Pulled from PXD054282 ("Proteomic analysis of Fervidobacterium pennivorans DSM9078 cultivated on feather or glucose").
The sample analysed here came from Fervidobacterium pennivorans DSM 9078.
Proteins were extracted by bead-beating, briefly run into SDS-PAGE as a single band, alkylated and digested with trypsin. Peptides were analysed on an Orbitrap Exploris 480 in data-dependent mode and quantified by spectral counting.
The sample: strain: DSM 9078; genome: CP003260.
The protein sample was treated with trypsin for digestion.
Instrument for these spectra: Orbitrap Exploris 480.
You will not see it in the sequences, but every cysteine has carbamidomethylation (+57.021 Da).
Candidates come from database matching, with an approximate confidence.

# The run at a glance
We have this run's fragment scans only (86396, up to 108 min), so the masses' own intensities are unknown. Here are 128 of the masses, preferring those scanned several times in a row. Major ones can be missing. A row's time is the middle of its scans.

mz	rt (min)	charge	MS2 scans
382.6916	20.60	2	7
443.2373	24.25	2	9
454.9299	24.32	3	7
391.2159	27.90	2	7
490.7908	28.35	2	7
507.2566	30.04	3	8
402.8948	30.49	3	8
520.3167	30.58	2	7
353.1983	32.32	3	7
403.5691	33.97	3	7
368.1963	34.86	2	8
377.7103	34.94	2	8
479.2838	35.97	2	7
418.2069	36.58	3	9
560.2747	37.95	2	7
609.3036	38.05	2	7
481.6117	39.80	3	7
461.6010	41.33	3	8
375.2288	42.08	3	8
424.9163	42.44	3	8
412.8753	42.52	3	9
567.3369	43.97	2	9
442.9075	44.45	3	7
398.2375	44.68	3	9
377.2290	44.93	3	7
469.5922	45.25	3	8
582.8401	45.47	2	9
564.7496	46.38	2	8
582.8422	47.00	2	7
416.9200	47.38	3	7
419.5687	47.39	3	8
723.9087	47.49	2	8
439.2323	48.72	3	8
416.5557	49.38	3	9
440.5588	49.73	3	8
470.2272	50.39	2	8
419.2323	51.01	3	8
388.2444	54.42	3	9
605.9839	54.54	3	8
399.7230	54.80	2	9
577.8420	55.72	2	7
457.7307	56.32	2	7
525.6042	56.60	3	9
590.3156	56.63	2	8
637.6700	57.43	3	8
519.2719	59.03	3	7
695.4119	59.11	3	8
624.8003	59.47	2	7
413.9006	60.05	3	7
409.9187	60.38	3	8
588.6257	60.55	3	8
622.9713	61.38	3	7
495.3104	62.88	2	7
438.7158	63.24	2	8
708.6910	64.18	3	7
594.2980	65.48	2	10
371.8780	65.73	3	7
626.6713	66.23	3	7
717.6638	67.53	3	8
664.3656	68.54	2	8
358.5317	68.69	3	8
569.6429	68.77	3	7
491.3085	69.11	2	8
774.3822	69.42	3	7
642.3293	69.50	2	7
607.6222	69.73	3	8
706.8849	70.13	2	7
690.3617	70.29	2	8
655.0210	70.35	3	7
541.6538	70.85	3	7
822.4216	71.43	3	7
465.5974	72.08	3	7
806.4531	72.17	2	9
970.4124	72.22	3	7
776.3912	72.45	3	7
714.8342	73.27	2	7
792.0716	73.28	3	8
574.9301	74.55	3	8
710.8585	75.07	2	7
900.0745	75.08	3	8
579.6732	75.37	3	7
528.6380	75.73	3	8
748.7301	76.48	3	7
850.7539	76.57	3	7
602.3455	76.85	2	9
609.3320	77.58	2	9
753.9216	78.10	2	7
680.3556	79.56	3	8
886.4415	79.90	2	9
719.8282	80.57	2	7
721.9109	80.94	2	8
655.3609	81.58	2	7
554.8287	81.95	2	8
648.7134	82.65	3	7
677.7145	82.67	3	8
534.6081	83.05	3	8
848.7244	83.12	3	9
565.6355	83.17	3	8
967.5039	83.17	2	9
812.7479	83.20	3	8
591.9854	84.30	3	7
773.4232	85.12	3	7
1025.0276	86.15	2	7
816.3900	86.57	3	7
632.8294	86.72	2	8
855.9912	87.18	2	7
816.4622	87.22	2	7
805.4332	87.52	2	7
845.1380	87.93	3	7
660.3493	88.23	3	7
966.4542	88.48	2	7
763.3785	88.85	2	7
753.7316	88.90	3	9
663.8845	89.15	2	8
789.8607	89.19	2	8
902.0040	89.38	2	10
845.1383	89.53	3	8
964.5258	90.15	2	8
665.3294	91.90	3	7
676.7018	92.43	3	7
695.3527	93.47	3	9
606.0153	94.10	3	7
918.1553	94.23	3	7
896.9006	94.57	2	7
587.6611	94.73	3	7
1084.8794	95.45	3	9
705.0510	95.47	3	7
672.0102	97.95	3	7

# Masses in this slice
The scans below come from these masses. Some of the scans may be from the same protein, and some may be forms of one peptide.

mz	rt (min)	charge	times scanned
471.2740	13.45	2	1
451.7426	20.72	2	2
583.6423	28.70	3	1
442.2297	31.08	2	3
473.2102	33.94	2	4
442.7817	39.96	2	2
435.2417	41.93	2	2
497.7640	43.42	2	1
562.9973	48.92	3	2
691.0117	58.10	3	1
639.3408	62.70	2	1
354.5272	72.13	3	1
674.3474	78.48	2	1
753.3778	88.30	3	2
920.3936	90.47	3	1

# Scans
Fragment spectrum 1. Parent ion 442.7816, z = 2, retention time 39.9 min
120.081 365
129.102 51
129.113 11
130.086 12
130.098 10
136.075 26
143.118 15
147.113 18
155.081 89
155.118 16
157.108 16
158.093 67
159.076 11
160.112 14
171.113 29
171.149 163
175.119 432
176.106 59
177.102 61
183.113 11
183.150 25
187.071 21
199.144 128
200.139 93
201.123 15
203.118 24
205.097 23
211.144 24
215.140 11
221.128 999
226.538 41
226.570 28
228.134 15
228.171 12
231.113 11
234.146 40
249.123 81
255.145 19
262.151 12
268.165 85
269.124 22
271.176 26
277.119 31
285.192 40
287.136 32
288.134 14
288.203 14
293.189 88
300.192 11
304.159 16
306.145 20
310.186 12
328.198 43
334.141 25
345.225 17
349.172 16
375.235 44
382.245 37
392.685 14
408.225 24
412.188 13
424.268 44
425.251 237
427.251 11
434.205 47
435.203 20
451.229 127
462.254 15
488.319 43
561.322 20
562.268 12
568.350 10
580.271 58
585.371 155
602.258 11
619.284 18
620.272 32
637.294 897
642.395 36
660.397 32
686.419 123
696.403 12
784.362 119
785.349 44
Ions assigned:
y1 +R	175.119
y2 +S	262.151
y3 +I	375.235
y4 +I	488.319
y5 +P	585.371
y5++	293.189
y6 +T	686.419
b2 +VV	199.144
b3 +T	300.192
y1-H2O	157.108
y1-NH3	158.093
y5-NH3	568.350
a2	171.149
imm(R)	129.113
Likeliest peptide: VVTPIISR
ID confidence: 99%
Source protein: CRISPR-associated protein, Cmr1 family (Ferpe_1537, H9UDL2)
Probably co-isolated: TFGEFER (2+, m/z 443.21): b2 249.123, y2 304.159, b3 306.145, y3 451.229, y4 580.271, y5 637.294, y6 784.362

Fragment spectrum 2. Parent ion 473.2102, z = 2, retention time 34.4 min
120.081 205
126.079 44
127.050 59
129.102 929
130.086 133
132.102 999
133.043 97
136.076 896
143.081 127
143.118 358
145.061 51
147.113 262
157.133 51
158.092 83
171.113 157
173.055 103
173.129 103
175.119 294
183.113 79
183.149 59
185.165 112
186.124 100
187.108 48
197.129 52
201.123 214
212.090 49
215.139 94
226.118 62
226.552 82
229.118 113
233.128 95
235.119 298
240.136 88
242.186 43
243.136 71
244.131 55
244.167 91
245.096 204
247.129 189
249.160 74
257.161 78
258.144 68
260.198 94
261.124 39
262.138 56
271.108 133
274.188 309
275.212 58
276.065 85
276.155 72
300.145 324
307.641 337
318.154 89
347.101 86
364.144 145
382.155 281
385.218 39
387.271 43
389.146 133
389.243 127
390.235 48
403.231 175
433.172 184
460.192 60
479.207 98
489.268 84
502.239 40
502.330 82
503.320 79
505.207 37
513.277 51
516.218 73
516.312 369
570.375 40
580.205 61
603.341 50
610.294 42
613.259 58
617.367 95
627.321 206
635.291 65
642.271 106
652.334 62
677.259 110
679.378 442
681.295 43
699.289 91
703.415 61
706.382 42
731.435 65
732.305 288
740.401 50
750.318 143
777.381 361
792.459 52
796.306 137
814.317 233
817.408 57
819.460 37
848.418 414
Ions assigned: no ion series assigned
Likeliest peptide: no confident match

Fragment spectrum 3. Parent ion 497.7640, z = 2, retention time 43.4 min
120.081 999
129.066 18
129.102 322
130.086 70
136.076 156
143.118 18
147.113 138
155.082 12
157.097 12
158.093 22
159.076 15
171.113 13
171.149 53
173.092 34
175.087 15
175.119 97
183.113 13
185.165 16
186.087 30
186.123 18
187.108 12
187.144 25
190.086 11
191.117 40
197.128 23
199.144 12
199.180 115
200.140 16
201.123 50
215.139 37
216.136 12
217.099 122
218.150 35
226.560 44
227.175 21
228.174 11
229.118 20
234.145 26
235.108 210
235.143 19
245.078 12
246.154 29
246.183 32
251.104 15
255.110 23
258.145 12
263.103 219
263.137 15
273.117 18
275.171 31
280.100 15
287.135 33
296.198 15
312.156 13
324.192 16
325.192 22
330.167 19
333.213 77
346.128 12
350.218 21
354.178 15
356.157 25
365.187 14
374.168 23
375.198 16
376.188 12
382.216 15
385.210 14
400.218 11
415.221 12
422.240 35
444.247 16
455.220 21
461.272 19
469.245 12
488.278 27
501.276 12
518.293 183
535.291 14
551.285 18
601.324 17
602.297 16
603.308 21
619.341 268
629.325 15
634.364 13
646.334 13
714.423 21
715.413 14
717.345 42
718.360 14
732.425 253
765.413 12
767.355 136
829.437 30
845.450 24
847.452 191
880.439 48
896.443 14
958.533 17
Ions assigned:
y1 +K	147.113
y2 +V	246.183
y3 +S	333.213
y4 +Q	461.272
y5 +G	518.293
y6 +T	619.341
y7 +L	732.425
y8 +D	847.452
b2 +FD	263.103
b3 +L	376.188
y1-H2O	129.102
y1-NH3	130.086
y4-NH3	444.247
y6-H2O	601.324
y8-H2O	829.437
y8-H2O++	415.221
a2	235.108
internal-GQ-CO	158.093
internal-TG	159.076
internal-GQ	186.087
internal-SV	187.108
internal-LT-CO	187.144
internal-LT-H2O	197.128
internal-DL-CO	201.123
internal-LT	215.139
internal-DL	229.118
internal-GQS-H2O	255.110
internal-GQS	273.117
internal-TGQ	287.135
internal-DLT-H2O	312.156
internal-DLT	330.167
internal-TGQS	374.168
internal-LTGQ	400.218
imm(F)	120.081
Likeliest peptide: FDLTGQSVK
ID confidence: 99%
Source protein: CRISPR-associated protein, Cmr1 family (Ferpe_1537, H9UDL2)
Probably co-isolated: ILSEEFGAK (2+, m/z 497.27): y2 218.150, b2 227.175, y3 275.171, y4 422.240, y5 551.285, y7 767.355, y8 880.439

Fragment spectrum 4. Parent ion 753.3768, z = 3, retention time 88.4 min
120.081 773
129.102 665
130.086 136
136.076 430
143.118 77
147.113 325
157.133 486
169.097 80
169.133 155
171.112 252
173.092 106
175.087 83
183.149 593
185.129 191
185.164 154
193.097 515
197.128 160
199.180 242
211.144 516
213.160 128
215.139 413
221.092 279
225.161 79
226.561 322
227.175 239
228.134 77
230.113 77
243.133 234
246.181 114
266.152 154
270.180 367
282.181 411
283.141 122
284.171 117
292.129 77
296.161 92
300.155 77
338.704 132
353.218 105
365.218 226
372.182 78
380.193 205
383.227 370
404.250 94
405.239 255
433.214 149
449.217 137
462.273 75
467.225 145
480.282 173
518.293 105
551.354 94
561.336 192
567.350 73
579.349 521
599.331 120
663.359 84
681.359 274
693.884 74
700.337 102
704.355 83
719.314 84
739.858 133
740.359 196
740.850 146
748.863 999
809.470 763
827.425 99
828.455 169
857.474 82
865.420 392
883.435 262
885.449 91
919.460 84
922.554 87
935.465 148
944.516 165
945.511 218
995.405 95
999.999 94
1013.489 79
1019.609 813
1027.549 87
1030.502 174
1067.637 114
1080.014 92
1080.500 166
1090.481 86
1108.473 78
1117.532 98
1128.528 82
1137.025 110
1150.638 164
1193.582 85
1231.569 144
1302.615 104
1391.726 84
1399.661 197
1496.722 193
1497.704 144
Ions assigned: no ion series assigned
Likeliest peptide: no peptide assigned

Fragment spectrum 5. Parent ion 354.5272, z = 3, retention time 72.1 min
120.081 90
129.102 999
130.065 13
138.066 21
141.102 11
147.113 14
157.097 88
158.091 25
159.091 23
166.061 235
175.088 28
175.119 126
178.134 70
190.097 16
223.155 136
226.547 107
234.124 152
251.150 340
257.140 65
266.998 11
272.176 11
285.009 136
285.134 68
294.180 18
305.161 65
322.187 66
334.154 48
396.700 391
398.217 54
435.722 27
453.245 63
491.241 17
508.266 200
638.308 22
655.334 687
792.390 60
Ions assigned:
y1 +R	175.119
y2 +F	322.187
y3 +W	508.266
y4 +F	655.334
y5 +H	792.390
y5++	396.700
y6++ +L	453.245
b2 +GV	157.097
y1-NH3	158.091
y2-NH3	305.161
y3-NH3	491.241
y4-NH3	638.308
a2	129.102
internal-LH-CO	223.155
internal-LH	251.150
internal-HF-CO	257.140
internal-HF	285.134
internal-FW	334.154
internal-LHF	398.217
imm(F)	120.081
imm(W)	159.091
Likeliest peptide: GVLHFWFR
ID confidence: 99%
Source protein: CRISPR-associated protein, Cmr1 family (Ferpe_1537, H9UDL2)

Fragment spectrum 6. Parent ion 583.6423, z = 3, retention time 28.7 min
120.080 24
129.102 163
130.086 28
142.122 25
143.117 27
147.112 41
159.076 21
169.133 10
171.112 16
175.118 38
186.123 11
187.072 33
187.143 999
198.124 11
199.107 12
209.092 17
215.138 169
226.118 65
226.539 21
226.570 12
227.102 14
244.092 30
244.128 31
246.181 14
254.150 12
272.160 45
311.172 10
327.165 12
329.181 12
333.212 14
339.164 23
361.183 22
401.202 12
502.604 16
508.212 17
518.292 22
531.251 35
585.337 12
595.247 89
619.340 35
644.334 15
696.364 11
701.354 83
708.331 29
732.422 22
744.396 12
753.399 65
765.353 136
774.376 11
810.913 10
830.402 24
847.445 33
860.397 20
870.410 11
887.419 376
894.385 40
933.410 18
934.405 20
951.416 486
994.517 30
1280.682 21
Relative to scan 3, this peptide measures about 754.39 Da heavier. The peaks in common include scan 3's y1, y2, y3, y5, y6, y7 and y8.
Ions assigned:
y1 +K	147.112
y2 +V	246.181
y3 +S	333.212
y5 +GQ	518.292
y6 +T	619.340
y7 +L	732.422
y8 +D	847.445
y9 +F	994.517
y12 +TGK	1280.682
y14++ +PQ	753.399
y14+++	502.604
y15++ +D	810.913
b2 +KD	244.128
y1-H2O	129.102
y1-NH3	130.086
y13-NH3++	696.364
y14-H2O++	744.396
b2-H2O	226.118
b2-NH3	227.102
imm(F)	120.080
Likeliest peptide: KDPQTGKFDLTGQSVK
ID confidence: 90%
Source protein: CRISPR-associated protein, Cmr1 family (Ferpe_1537, H9UDL2)
Probably co-isolated: TIGEGLSM[+15.9949]GER (2+, m/z 583.28): y1 175.118, b2 215.138, b3 272.160, y3 361.183, b4 401.202, y5 595.247, y6 708.331, y7 765.353, y9 951.416

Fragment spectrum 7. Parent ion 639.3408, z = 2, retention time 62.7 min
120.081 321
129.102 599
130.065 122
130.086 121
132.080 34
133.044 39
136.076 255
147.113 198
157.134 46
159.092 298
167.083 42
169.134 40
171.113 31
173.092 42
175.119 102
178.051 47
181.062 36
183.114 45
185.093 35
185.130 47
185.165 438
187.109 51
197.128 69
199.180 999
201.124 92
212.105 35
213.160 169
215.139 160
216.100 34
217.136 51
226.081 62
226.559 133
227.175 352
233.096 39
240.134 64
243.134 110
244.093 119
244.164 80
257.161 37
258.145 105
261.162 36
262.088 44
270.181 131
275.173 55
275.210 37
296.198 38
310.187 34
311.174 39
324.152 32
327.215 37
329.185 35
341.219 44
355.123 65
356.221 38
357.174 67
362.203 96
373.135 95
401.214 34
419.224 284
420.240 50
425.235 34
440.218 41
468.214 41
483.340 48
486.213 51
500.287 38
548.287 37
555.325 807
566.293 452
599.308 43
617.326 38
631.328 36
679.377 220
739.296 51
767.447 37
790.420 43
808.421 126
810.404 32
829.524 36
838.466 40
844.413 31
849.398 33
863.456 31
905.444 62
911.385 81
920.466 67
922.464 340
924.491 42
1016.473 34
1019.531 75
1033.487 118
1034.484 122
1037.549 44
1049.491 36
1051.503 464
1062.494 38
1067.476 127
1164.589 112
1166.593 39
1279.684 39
Ions assigned:
y1 +K	147.113
y2 +Q	275.173
y3 +S	362.203
y4 +G	419.224
y5 +F	566.293
y6 +I	679.377
y7 +E	808.421
y8 +N	922.464
y9 +E	1051.503
y10 +L	1164.589
b2 +LL	227.175
b3 +E	356.221
b5 +NE	599.308
y1-H2O	129.102
y1-NH3	130.086
y2-H2O	257.161
y2-NH3	258.145
y4-H2O	401.214
y5-H2O	548.287
y8-NH3	905.444
y9-H2O	1033.487
y9-NH3	1034.484
a2	199.180
internal-LE-CO	215.139
internal-EN-H2O	226.081
internal-LE	243.134
internal-EN	244.093
internal-IF	261.162
internal-ENE-H2O	355.123
internal-LEN	357.174
internal-ENE	373.135
imm(F)	120.081
Likeliest peptide: LLENEIFGSQK
ID confidence: 99%
Source protein: CRISPR-associated protein, Cmr1 family (Ferpe_1537, H9UDL2)

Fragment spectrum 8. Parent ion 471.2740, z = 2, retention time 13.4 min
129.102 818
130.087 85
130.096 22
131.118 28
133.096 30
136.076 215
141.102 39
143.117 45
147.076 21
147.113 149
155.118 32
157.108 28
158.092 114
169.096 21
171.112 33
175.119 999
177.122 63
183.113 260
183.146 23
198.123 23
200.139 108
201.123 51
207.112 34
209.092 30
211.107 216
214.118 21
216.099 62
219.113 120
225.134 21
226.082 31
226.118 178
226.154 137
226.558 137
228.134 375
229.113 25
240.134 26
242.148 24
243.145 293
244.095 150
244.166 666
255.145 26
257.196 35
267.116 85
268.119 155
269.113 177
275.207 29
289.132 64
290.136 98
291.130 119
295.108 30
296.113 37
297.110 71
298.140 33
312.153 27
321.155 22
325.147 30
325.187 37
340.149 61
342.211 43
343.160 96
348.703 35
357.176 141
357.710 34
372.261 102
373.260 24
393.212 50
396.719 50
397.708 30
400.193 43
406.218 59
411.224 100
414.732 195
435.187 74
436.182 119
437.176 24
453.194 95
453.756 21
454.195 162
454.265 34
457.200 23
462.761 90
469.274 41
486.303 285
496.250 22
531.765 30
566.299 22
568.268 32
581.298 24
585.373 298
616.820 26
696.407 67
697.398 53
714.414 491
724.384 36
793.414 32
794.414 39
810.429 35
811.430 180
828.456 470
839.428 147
Ions assigned:
y1 +K	147.113
y2 +P	244.166
y3 +K	372.261
y4 +N	486.303
y5 +V	585.373
y6 +E	714.414
y6++	357.710
y7 +N	828.456
y7++	414.732
b2 +LN	228.134
b3 +E	357.176
y1-H2O	129.102
y1-NH3	130.087
y2-H2O	226.154
y4-NH3	469.274
y6-H2O	696.407
y6-H2O++	348.703
y7-NH3	811.430
y7-NH3++	406.218
b2-NH3	211.107
b3-NH3	340.149
a2	200.139
prec-NH3++	462.761
internal-VNK	342.211
internal-NEV	343.160
Likeliest peptide: LNEVNKPK
ID confidence: 99%
Source protein: CRISPR-associated protein, Cmr1 family (Ferpe_1537, H9UDL2)

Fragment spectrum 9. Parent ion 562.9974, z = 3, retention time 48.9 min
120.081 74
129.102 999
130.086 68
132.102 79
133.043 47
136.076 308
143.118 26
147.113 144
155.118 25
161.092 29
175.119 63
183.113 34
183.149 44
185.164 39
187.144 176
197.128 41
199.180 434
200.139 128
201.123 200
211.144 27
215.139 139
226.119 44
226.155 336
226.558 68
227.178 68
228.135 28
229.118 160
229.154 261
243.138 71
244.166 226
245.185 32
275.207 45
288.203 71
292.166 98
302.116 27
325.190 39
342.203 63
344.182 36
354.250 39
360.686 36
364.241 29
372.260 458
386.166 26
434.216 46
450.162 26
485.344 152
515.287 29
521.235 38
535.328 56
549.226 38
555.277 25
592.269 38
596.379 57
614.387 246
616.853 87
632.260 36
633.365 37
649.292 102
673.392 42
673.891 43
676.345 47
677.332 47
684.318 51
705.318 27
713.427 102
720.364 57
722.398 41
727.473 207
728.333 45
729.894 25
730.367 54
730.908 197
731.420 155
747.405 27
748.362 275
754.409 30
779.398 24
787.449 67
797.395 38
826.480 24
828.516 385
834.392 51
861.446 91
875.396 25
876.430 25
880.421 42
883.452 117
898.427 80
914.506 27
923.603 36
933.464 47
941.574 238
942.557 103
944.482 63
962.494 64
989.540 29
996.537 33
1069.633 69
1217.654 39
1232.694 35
Relative to scan 8, this peptide measures about 745.44 Da heavier. The peaks in common include scan 8's y1, y2 and y3. Moved by the same mass, divided by the ion's charge: that scan's y7++ to 787.449 (y13++ here).
Ions assigned:
y1 +K	147.113
y2 +P	244.166
y3 +K	372.260
y9	1069.633
y10 +Y	1232.694
y10++	616.853
y11++ +I	673.392
y12++ +D	730.908
y13++ +I	787.449
b2 +II	227.178
b3 +D	342.203
y1-H2O	129.102
y1-NH3	130.086
y2-H2O	226.155
y3-H2O	354.250
y12-NH3++	722.398
a2	199.180
imm(Y)	136.076
y11++ isotope	673.891
Likeliest peptide: IIDIYKLNEVNKPK
ID confidence: 99%
Source protein: CRISPR-associated protein, Cmr1 family (Ferpe_1537, H9UDL2)

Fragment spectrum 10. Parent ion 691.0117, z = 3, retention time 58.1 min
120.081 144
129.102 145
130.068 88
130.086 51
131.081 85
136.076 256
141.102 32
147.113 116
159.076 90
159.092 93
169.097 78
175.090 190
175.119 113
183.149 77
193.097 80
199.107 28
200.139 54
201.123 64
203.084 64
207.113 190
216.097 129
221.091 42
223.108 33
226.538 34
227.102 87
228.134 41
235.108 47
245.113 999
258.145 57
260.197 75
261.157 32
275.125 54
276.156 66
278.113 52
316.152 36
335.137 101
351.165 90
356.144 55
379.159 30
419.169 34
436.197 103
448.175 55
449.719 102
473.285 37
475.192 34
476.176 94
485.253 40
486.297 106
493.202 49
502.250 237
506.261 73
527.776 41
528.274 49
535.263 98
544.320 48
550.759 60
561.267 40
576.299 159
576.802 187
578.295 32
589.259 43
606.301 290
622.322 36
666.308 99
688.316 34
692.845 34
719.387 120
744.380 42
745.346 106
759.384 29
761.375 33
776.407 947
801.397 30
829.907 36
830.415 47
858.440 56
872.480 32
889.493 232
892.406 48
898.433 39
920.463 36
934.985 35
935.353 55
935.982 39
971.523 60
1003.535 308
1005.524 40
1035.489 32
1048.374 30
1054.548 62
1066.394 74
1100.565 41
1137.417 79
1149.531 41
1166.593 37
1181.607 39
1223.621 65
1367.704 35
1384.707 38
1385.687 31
Ions assigned:
y1 +K	147.113
y2 +E	276.156
y4 +PE	502.250
y5 +W	688.316
y6 +G	745.346
y7 +L	858.440
y8 +L	971.523
y9 +E	1100.565
y11 +HF	1384.707
y11++	692.845
y12++ +H	761.375
y13++ +H	829.907
y15++ +PI	934.985
b2 +MA	203.084
b9++	550.759
b15++	898.433
y1-H2O	129.102
y1-NH3	130.086
y2-H2O	258.145
y2-NH3++	130.068
a2	175.090
imm(F)	120.081
imm(W)	159.092
y13++ isotope	830.415
Likeliest peptide: MAPIHHHFELLGWPEEK
ID confidence: 99%
Source protein: Phospho-N-acetylmuramoyl-pentapeptide-transferase (mraY, H9UAV6)

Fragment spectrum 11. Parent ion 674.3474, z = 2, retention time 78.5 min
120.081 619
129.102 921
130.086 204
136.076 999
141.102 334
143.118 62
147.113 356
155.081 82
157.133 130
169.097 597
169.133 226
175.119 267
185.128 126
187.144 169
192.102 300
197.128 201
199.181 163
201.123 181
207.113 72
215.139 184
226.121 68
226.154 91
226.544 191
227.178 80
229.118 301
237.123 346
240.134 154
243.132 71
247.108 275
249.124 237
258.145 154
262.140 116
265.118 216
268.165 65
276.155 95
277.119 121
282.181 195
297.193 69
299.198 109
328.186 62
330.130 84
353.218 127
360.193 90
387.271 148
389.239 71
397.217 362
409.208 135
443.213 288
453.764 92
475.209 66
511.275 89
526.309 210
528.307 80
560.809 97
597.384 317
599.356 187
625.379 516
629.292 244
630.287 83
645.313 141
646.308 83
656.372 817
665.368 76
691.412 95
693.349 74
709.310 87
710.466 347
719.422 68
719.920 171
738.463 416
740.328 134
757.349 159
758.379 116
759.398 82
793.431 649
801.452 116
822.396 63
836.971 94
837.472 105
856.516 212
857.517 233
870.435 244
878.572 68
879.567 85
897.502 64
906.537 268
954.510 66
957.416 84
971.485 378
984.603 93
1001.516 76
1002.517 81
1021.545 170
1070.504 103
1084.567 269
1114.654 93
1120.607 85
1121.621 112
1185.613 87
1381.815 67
Ions assigned: no ion series assigned
Likeliest peptide: unidentified

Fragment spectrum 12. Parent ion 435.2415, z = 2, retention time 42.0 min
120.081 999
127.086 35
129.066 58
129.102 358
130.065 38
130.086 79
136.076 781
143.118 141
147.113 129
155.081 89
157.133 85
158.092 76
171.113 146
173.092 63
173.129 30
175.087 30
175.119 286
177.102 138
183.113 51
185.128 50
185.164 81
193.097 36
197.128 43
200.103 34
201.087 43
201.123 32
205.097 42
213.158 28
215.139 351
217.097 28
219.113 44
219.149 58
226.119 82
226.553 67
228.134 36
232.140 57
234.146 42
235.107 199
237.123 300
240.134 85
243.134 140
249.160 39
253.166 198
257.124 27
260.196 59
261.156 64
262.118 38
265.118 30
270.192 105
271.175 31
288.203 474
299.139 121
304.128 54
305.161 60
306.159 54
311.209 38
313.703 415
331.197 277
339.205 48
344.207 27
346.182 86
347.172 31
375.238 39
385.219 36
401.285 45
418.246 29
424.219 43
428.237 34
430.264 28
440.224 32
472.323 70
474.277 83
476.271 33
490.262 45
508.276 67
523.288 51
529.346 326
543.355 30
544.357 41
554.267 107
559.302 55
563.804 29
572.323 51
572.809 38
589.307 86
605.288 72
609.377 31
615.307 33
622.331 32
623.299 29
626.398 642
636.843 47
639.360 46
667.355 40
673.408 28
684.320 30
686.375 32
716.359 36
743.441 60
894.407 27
Ions assigned:
y1 +K	147.113
y2 +S	234.146
y3 +P	331.197
y4 +V	430.264
y5 +L	543.355
b3 +YYL	440.224
y1-H2O	129.102
y1-NH3	130.086
a2	299.139
imm(Y)	136.076
Likeliest peptide: YYLVPSK
ID confidence: 65%
Source protein: CRISPR-associated protein, Cmr1 family (Ferpe_1537, H9UDL2), if the peptide is right

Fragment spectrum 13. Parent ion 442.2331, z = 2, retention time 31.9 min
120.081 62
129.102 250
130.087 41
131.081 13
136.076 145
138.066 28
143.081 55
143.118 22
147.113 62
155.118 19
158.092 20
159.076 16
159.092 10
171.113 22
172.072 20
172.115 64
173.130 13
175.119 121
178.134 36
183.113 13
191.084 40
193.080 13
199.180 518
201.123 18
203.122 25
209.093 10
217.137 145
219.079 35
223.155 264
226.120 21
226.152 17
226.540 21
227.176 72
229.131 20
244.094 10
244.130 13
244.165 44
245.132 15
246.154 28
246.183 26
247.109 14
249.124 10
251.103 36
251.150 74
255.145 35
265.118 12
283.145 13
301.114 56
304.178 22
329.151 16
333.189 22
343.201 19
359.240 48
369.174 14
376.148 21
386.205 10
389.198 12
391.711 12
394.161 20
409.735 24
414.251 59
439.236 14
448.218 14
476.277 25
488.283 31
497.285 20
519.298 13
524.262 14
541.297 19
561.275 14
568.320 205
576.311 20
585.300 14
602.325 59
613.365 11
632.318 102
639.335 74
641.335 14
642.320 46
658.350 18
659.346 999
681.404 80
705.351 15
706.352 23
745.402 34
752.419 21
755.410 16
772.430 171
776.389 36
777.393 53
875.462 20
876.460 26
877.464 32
Ions assigned:
y1 +K	147.113
y2 +V	246.183
y4 +TE	476.277
y5 +Y	639.335
y6 +I	752.419
b2 +MI	245.132
y1-H2O	129.102
y1-NH3	130.087
a2	217.137
imm(Y)	136.076
Likeliest peptide: MIYTEVK
ID confidence: 90%
Source protein: CRISPR-associated protein, Cmr1 family (Ferpe_1537, H9UDL2)

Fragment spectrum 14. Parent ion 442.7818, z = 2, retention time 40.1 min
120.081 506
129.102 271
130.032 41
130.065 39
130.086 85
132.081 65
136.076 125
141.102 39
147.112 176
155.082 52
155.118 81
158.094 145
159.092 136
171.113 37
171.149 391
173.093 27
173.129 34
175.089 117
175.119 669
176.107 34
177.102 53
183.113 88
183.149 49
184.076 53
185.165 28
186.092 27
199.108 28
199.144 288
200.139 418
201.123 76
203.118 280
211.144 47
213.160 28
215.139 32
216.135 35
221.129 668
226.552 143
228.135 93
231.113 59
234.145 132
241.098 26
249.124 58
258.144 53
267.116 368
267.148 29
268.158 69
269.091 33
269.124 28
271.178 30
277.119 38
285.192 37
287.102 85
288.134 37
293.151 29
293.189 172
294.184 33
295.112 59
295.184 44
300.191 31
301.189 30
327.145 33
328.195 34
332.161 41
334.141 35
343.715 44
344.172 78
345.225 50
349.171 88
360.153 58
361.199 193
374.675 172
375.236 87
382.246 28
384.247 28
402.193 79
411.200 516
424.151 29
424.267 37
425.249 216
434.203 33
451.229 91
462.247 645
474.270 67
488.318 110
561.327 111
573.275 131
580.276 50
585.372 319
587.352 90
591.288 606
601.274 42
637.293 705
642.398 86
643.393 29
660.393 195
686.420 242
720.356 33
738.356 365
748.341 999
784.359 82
The same precursor as scan 1 and at about the same time. Shared peaks include that scan's b2, b3, y1, y3, y4, y5, y5++ and y6.
Ions assigned:
y1 +R	175.119
y3 +IS	375.236
y4 +I	488.318
y5 +P	585.372
y5++	293.189
y6 +T	686.420
y6++	343.715
b2 +VV	199.144
b3 +T	300.191
y1-NH3	158.094
a2	171.149
Likeliest peptide: VVTPIISR
ID confidence: 98%
Source protein: CRISPR-associated protein, Cmr1 family (Ferpe_1537, H9UDL2)
Probably co-isolated: TFGEFER (2+, m/z 443.21): b2 249.124, y3 451.229, y4 580.276, y5 637.293, y6 784.359

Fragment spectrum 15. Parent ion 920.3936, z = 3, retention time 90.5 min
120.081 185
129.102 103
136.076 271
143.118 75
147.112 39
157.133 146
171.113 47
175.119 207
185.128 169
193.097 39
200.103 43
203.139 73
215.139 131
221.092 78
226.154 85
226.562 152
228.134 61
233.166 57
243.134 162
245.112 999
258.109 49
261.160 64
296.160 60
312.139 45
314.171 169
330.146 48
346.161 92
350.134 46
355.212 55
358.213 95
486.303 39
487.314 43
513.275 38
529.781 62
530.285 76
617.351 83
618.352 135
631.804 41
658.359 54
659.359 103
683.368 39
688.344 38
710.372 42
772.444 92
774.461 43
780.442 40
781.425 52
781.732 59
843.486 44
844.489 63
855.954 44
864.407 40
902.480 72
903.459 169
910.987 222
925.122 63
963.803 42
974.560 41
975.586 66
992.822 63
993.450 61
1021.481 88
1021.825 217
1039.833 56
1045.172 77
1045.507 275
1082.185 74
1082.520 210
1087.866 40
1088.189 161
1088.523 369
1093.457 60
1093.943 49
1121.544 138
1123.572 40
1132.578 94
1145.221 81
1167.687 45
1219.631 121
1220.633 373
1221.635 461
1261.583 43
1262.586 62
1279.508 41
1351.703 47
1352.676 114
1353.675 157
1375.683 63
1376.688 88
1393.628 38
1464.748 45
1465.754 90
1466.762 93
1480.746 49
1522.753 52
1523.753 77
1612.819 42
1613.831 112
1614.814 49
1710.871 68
Ions assigned: no ion series assigned
Likeliest peptide: unidentified

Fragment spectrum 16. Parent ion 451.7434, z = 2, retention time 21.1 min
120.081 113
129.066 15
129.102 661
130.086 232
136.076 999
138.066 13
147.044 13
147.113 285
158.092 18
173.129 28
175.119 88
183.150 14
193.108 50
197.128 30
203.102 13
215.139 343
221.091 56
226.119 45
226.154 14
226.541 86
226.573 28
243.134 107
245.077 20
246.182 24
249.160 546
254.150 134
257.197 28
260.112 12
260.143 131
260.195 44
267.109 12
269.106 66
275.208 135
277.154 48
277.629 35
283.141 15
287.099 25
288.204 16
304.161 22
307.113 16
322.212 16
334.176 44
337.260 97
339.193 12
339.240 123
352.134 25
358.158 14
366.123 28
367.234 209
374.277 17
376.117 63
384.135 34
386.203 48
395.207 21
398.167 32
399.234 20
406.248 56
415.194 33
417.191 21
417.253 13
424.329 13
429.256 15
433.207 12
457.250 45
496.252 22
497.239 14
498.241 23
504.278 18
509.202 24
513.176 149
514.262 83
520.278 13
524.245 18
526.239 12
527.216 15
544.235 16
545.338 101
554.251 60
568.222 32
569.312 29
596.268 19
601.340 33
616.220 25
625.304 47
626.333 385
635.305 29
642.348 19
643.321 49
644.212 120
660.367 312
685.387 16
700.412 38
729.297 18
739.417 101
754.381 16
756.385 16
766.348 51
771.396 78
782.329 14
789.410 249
Ions assigned:
y1 +K	147.113
y2 +K	275.208
y3 +M	406.248
y4 +Y	569.312
y5 +G	626.333
y6 +I	739.417
b2 +YI	277.154
b3 +G	334.176
b4 +Y	497.239
y1-H2O	129.102
y1-NH3	130.086
y2-H2O	257.197
a2	249.160
internal-GYM	352.134
imm(Y)	136.076
Likeliest peptide: YIGYMKK
ID confidence: 99%
Source protein: Phospho-N-acetylmuramoyl-pentapeptide-transferase (mraY, H9UAV6)
Probably co-isolated: HMDEMIK (2+, m/z 452.21): y2 260.195, b2 269.106, b3 384.135, b4 513.176, y4 520.278, y5 635.305, b5 644.212, y6 766.348

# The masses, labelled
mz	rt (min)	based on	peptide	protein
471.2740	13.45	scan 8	LNEVNKPK	CRISPR-associated protein, Cmr1 family (H9UDL2)
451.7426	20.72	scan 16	YIGYMKK	mraY
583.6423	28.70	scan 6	KDPQTGKFDLTGQSVK	CRISPR-associated protein, Cmr1 family (H9UDL2)
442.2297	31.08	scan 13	MIYTEVK	CRISPR-associated protein, Cmr1 family (H9UDL2)
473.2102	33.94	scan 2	not assigned	-
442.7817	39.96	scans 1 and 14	VVTPIISR	CRISPR-associated protein, Cmr1 family (H9UDL2)
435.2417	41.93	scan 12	YYLVPSK (uncertain)	CRISPR-associated protein, Cmr1 family (H9UDL2), if the peptide is right
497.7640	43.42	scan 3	FDLTGQSVK	CRISPR-associated protein, Cmr1 family (H9UDL2)
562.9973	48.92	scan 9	IIDIYKLNEVNKPK	CRISPR-associated protein, Cmr1 family (H9UDL2)
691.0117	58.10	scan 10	MAPIHHHFELLGWPEEK	mraY
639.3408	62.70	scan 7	LLENEIFGSQK	CRISPR-associated protein, Cmr1 family (H9UDL2)
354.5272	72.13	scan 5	GVLHFWFR	CRISPR-associated protein, Cmr1 family (H9UDL2)
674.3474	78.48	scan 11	not assigned	-
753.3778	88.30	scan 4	not assigned	-
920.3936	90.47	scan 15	not assigned	-

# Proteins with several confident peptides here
- Scans 1, 3, 5, 6, 7, 8, 9, 13 and 14: 8 peptides of CRISPR-associated protein, Cmr1 family (Ferpe_1537, H9UDL2). These scans cover residues 1-7, 10-41, 47-60 and 85-95 of its 465 residues. Scan 12 may belong here too.
- Scans 10 and 16: 2 peptides of Phospho-N-acetylmuramoyl-pentapeptide-transferase (mraY, H9UAV6). These scans cover residues 26-32 and 270-286 of its 309 residues.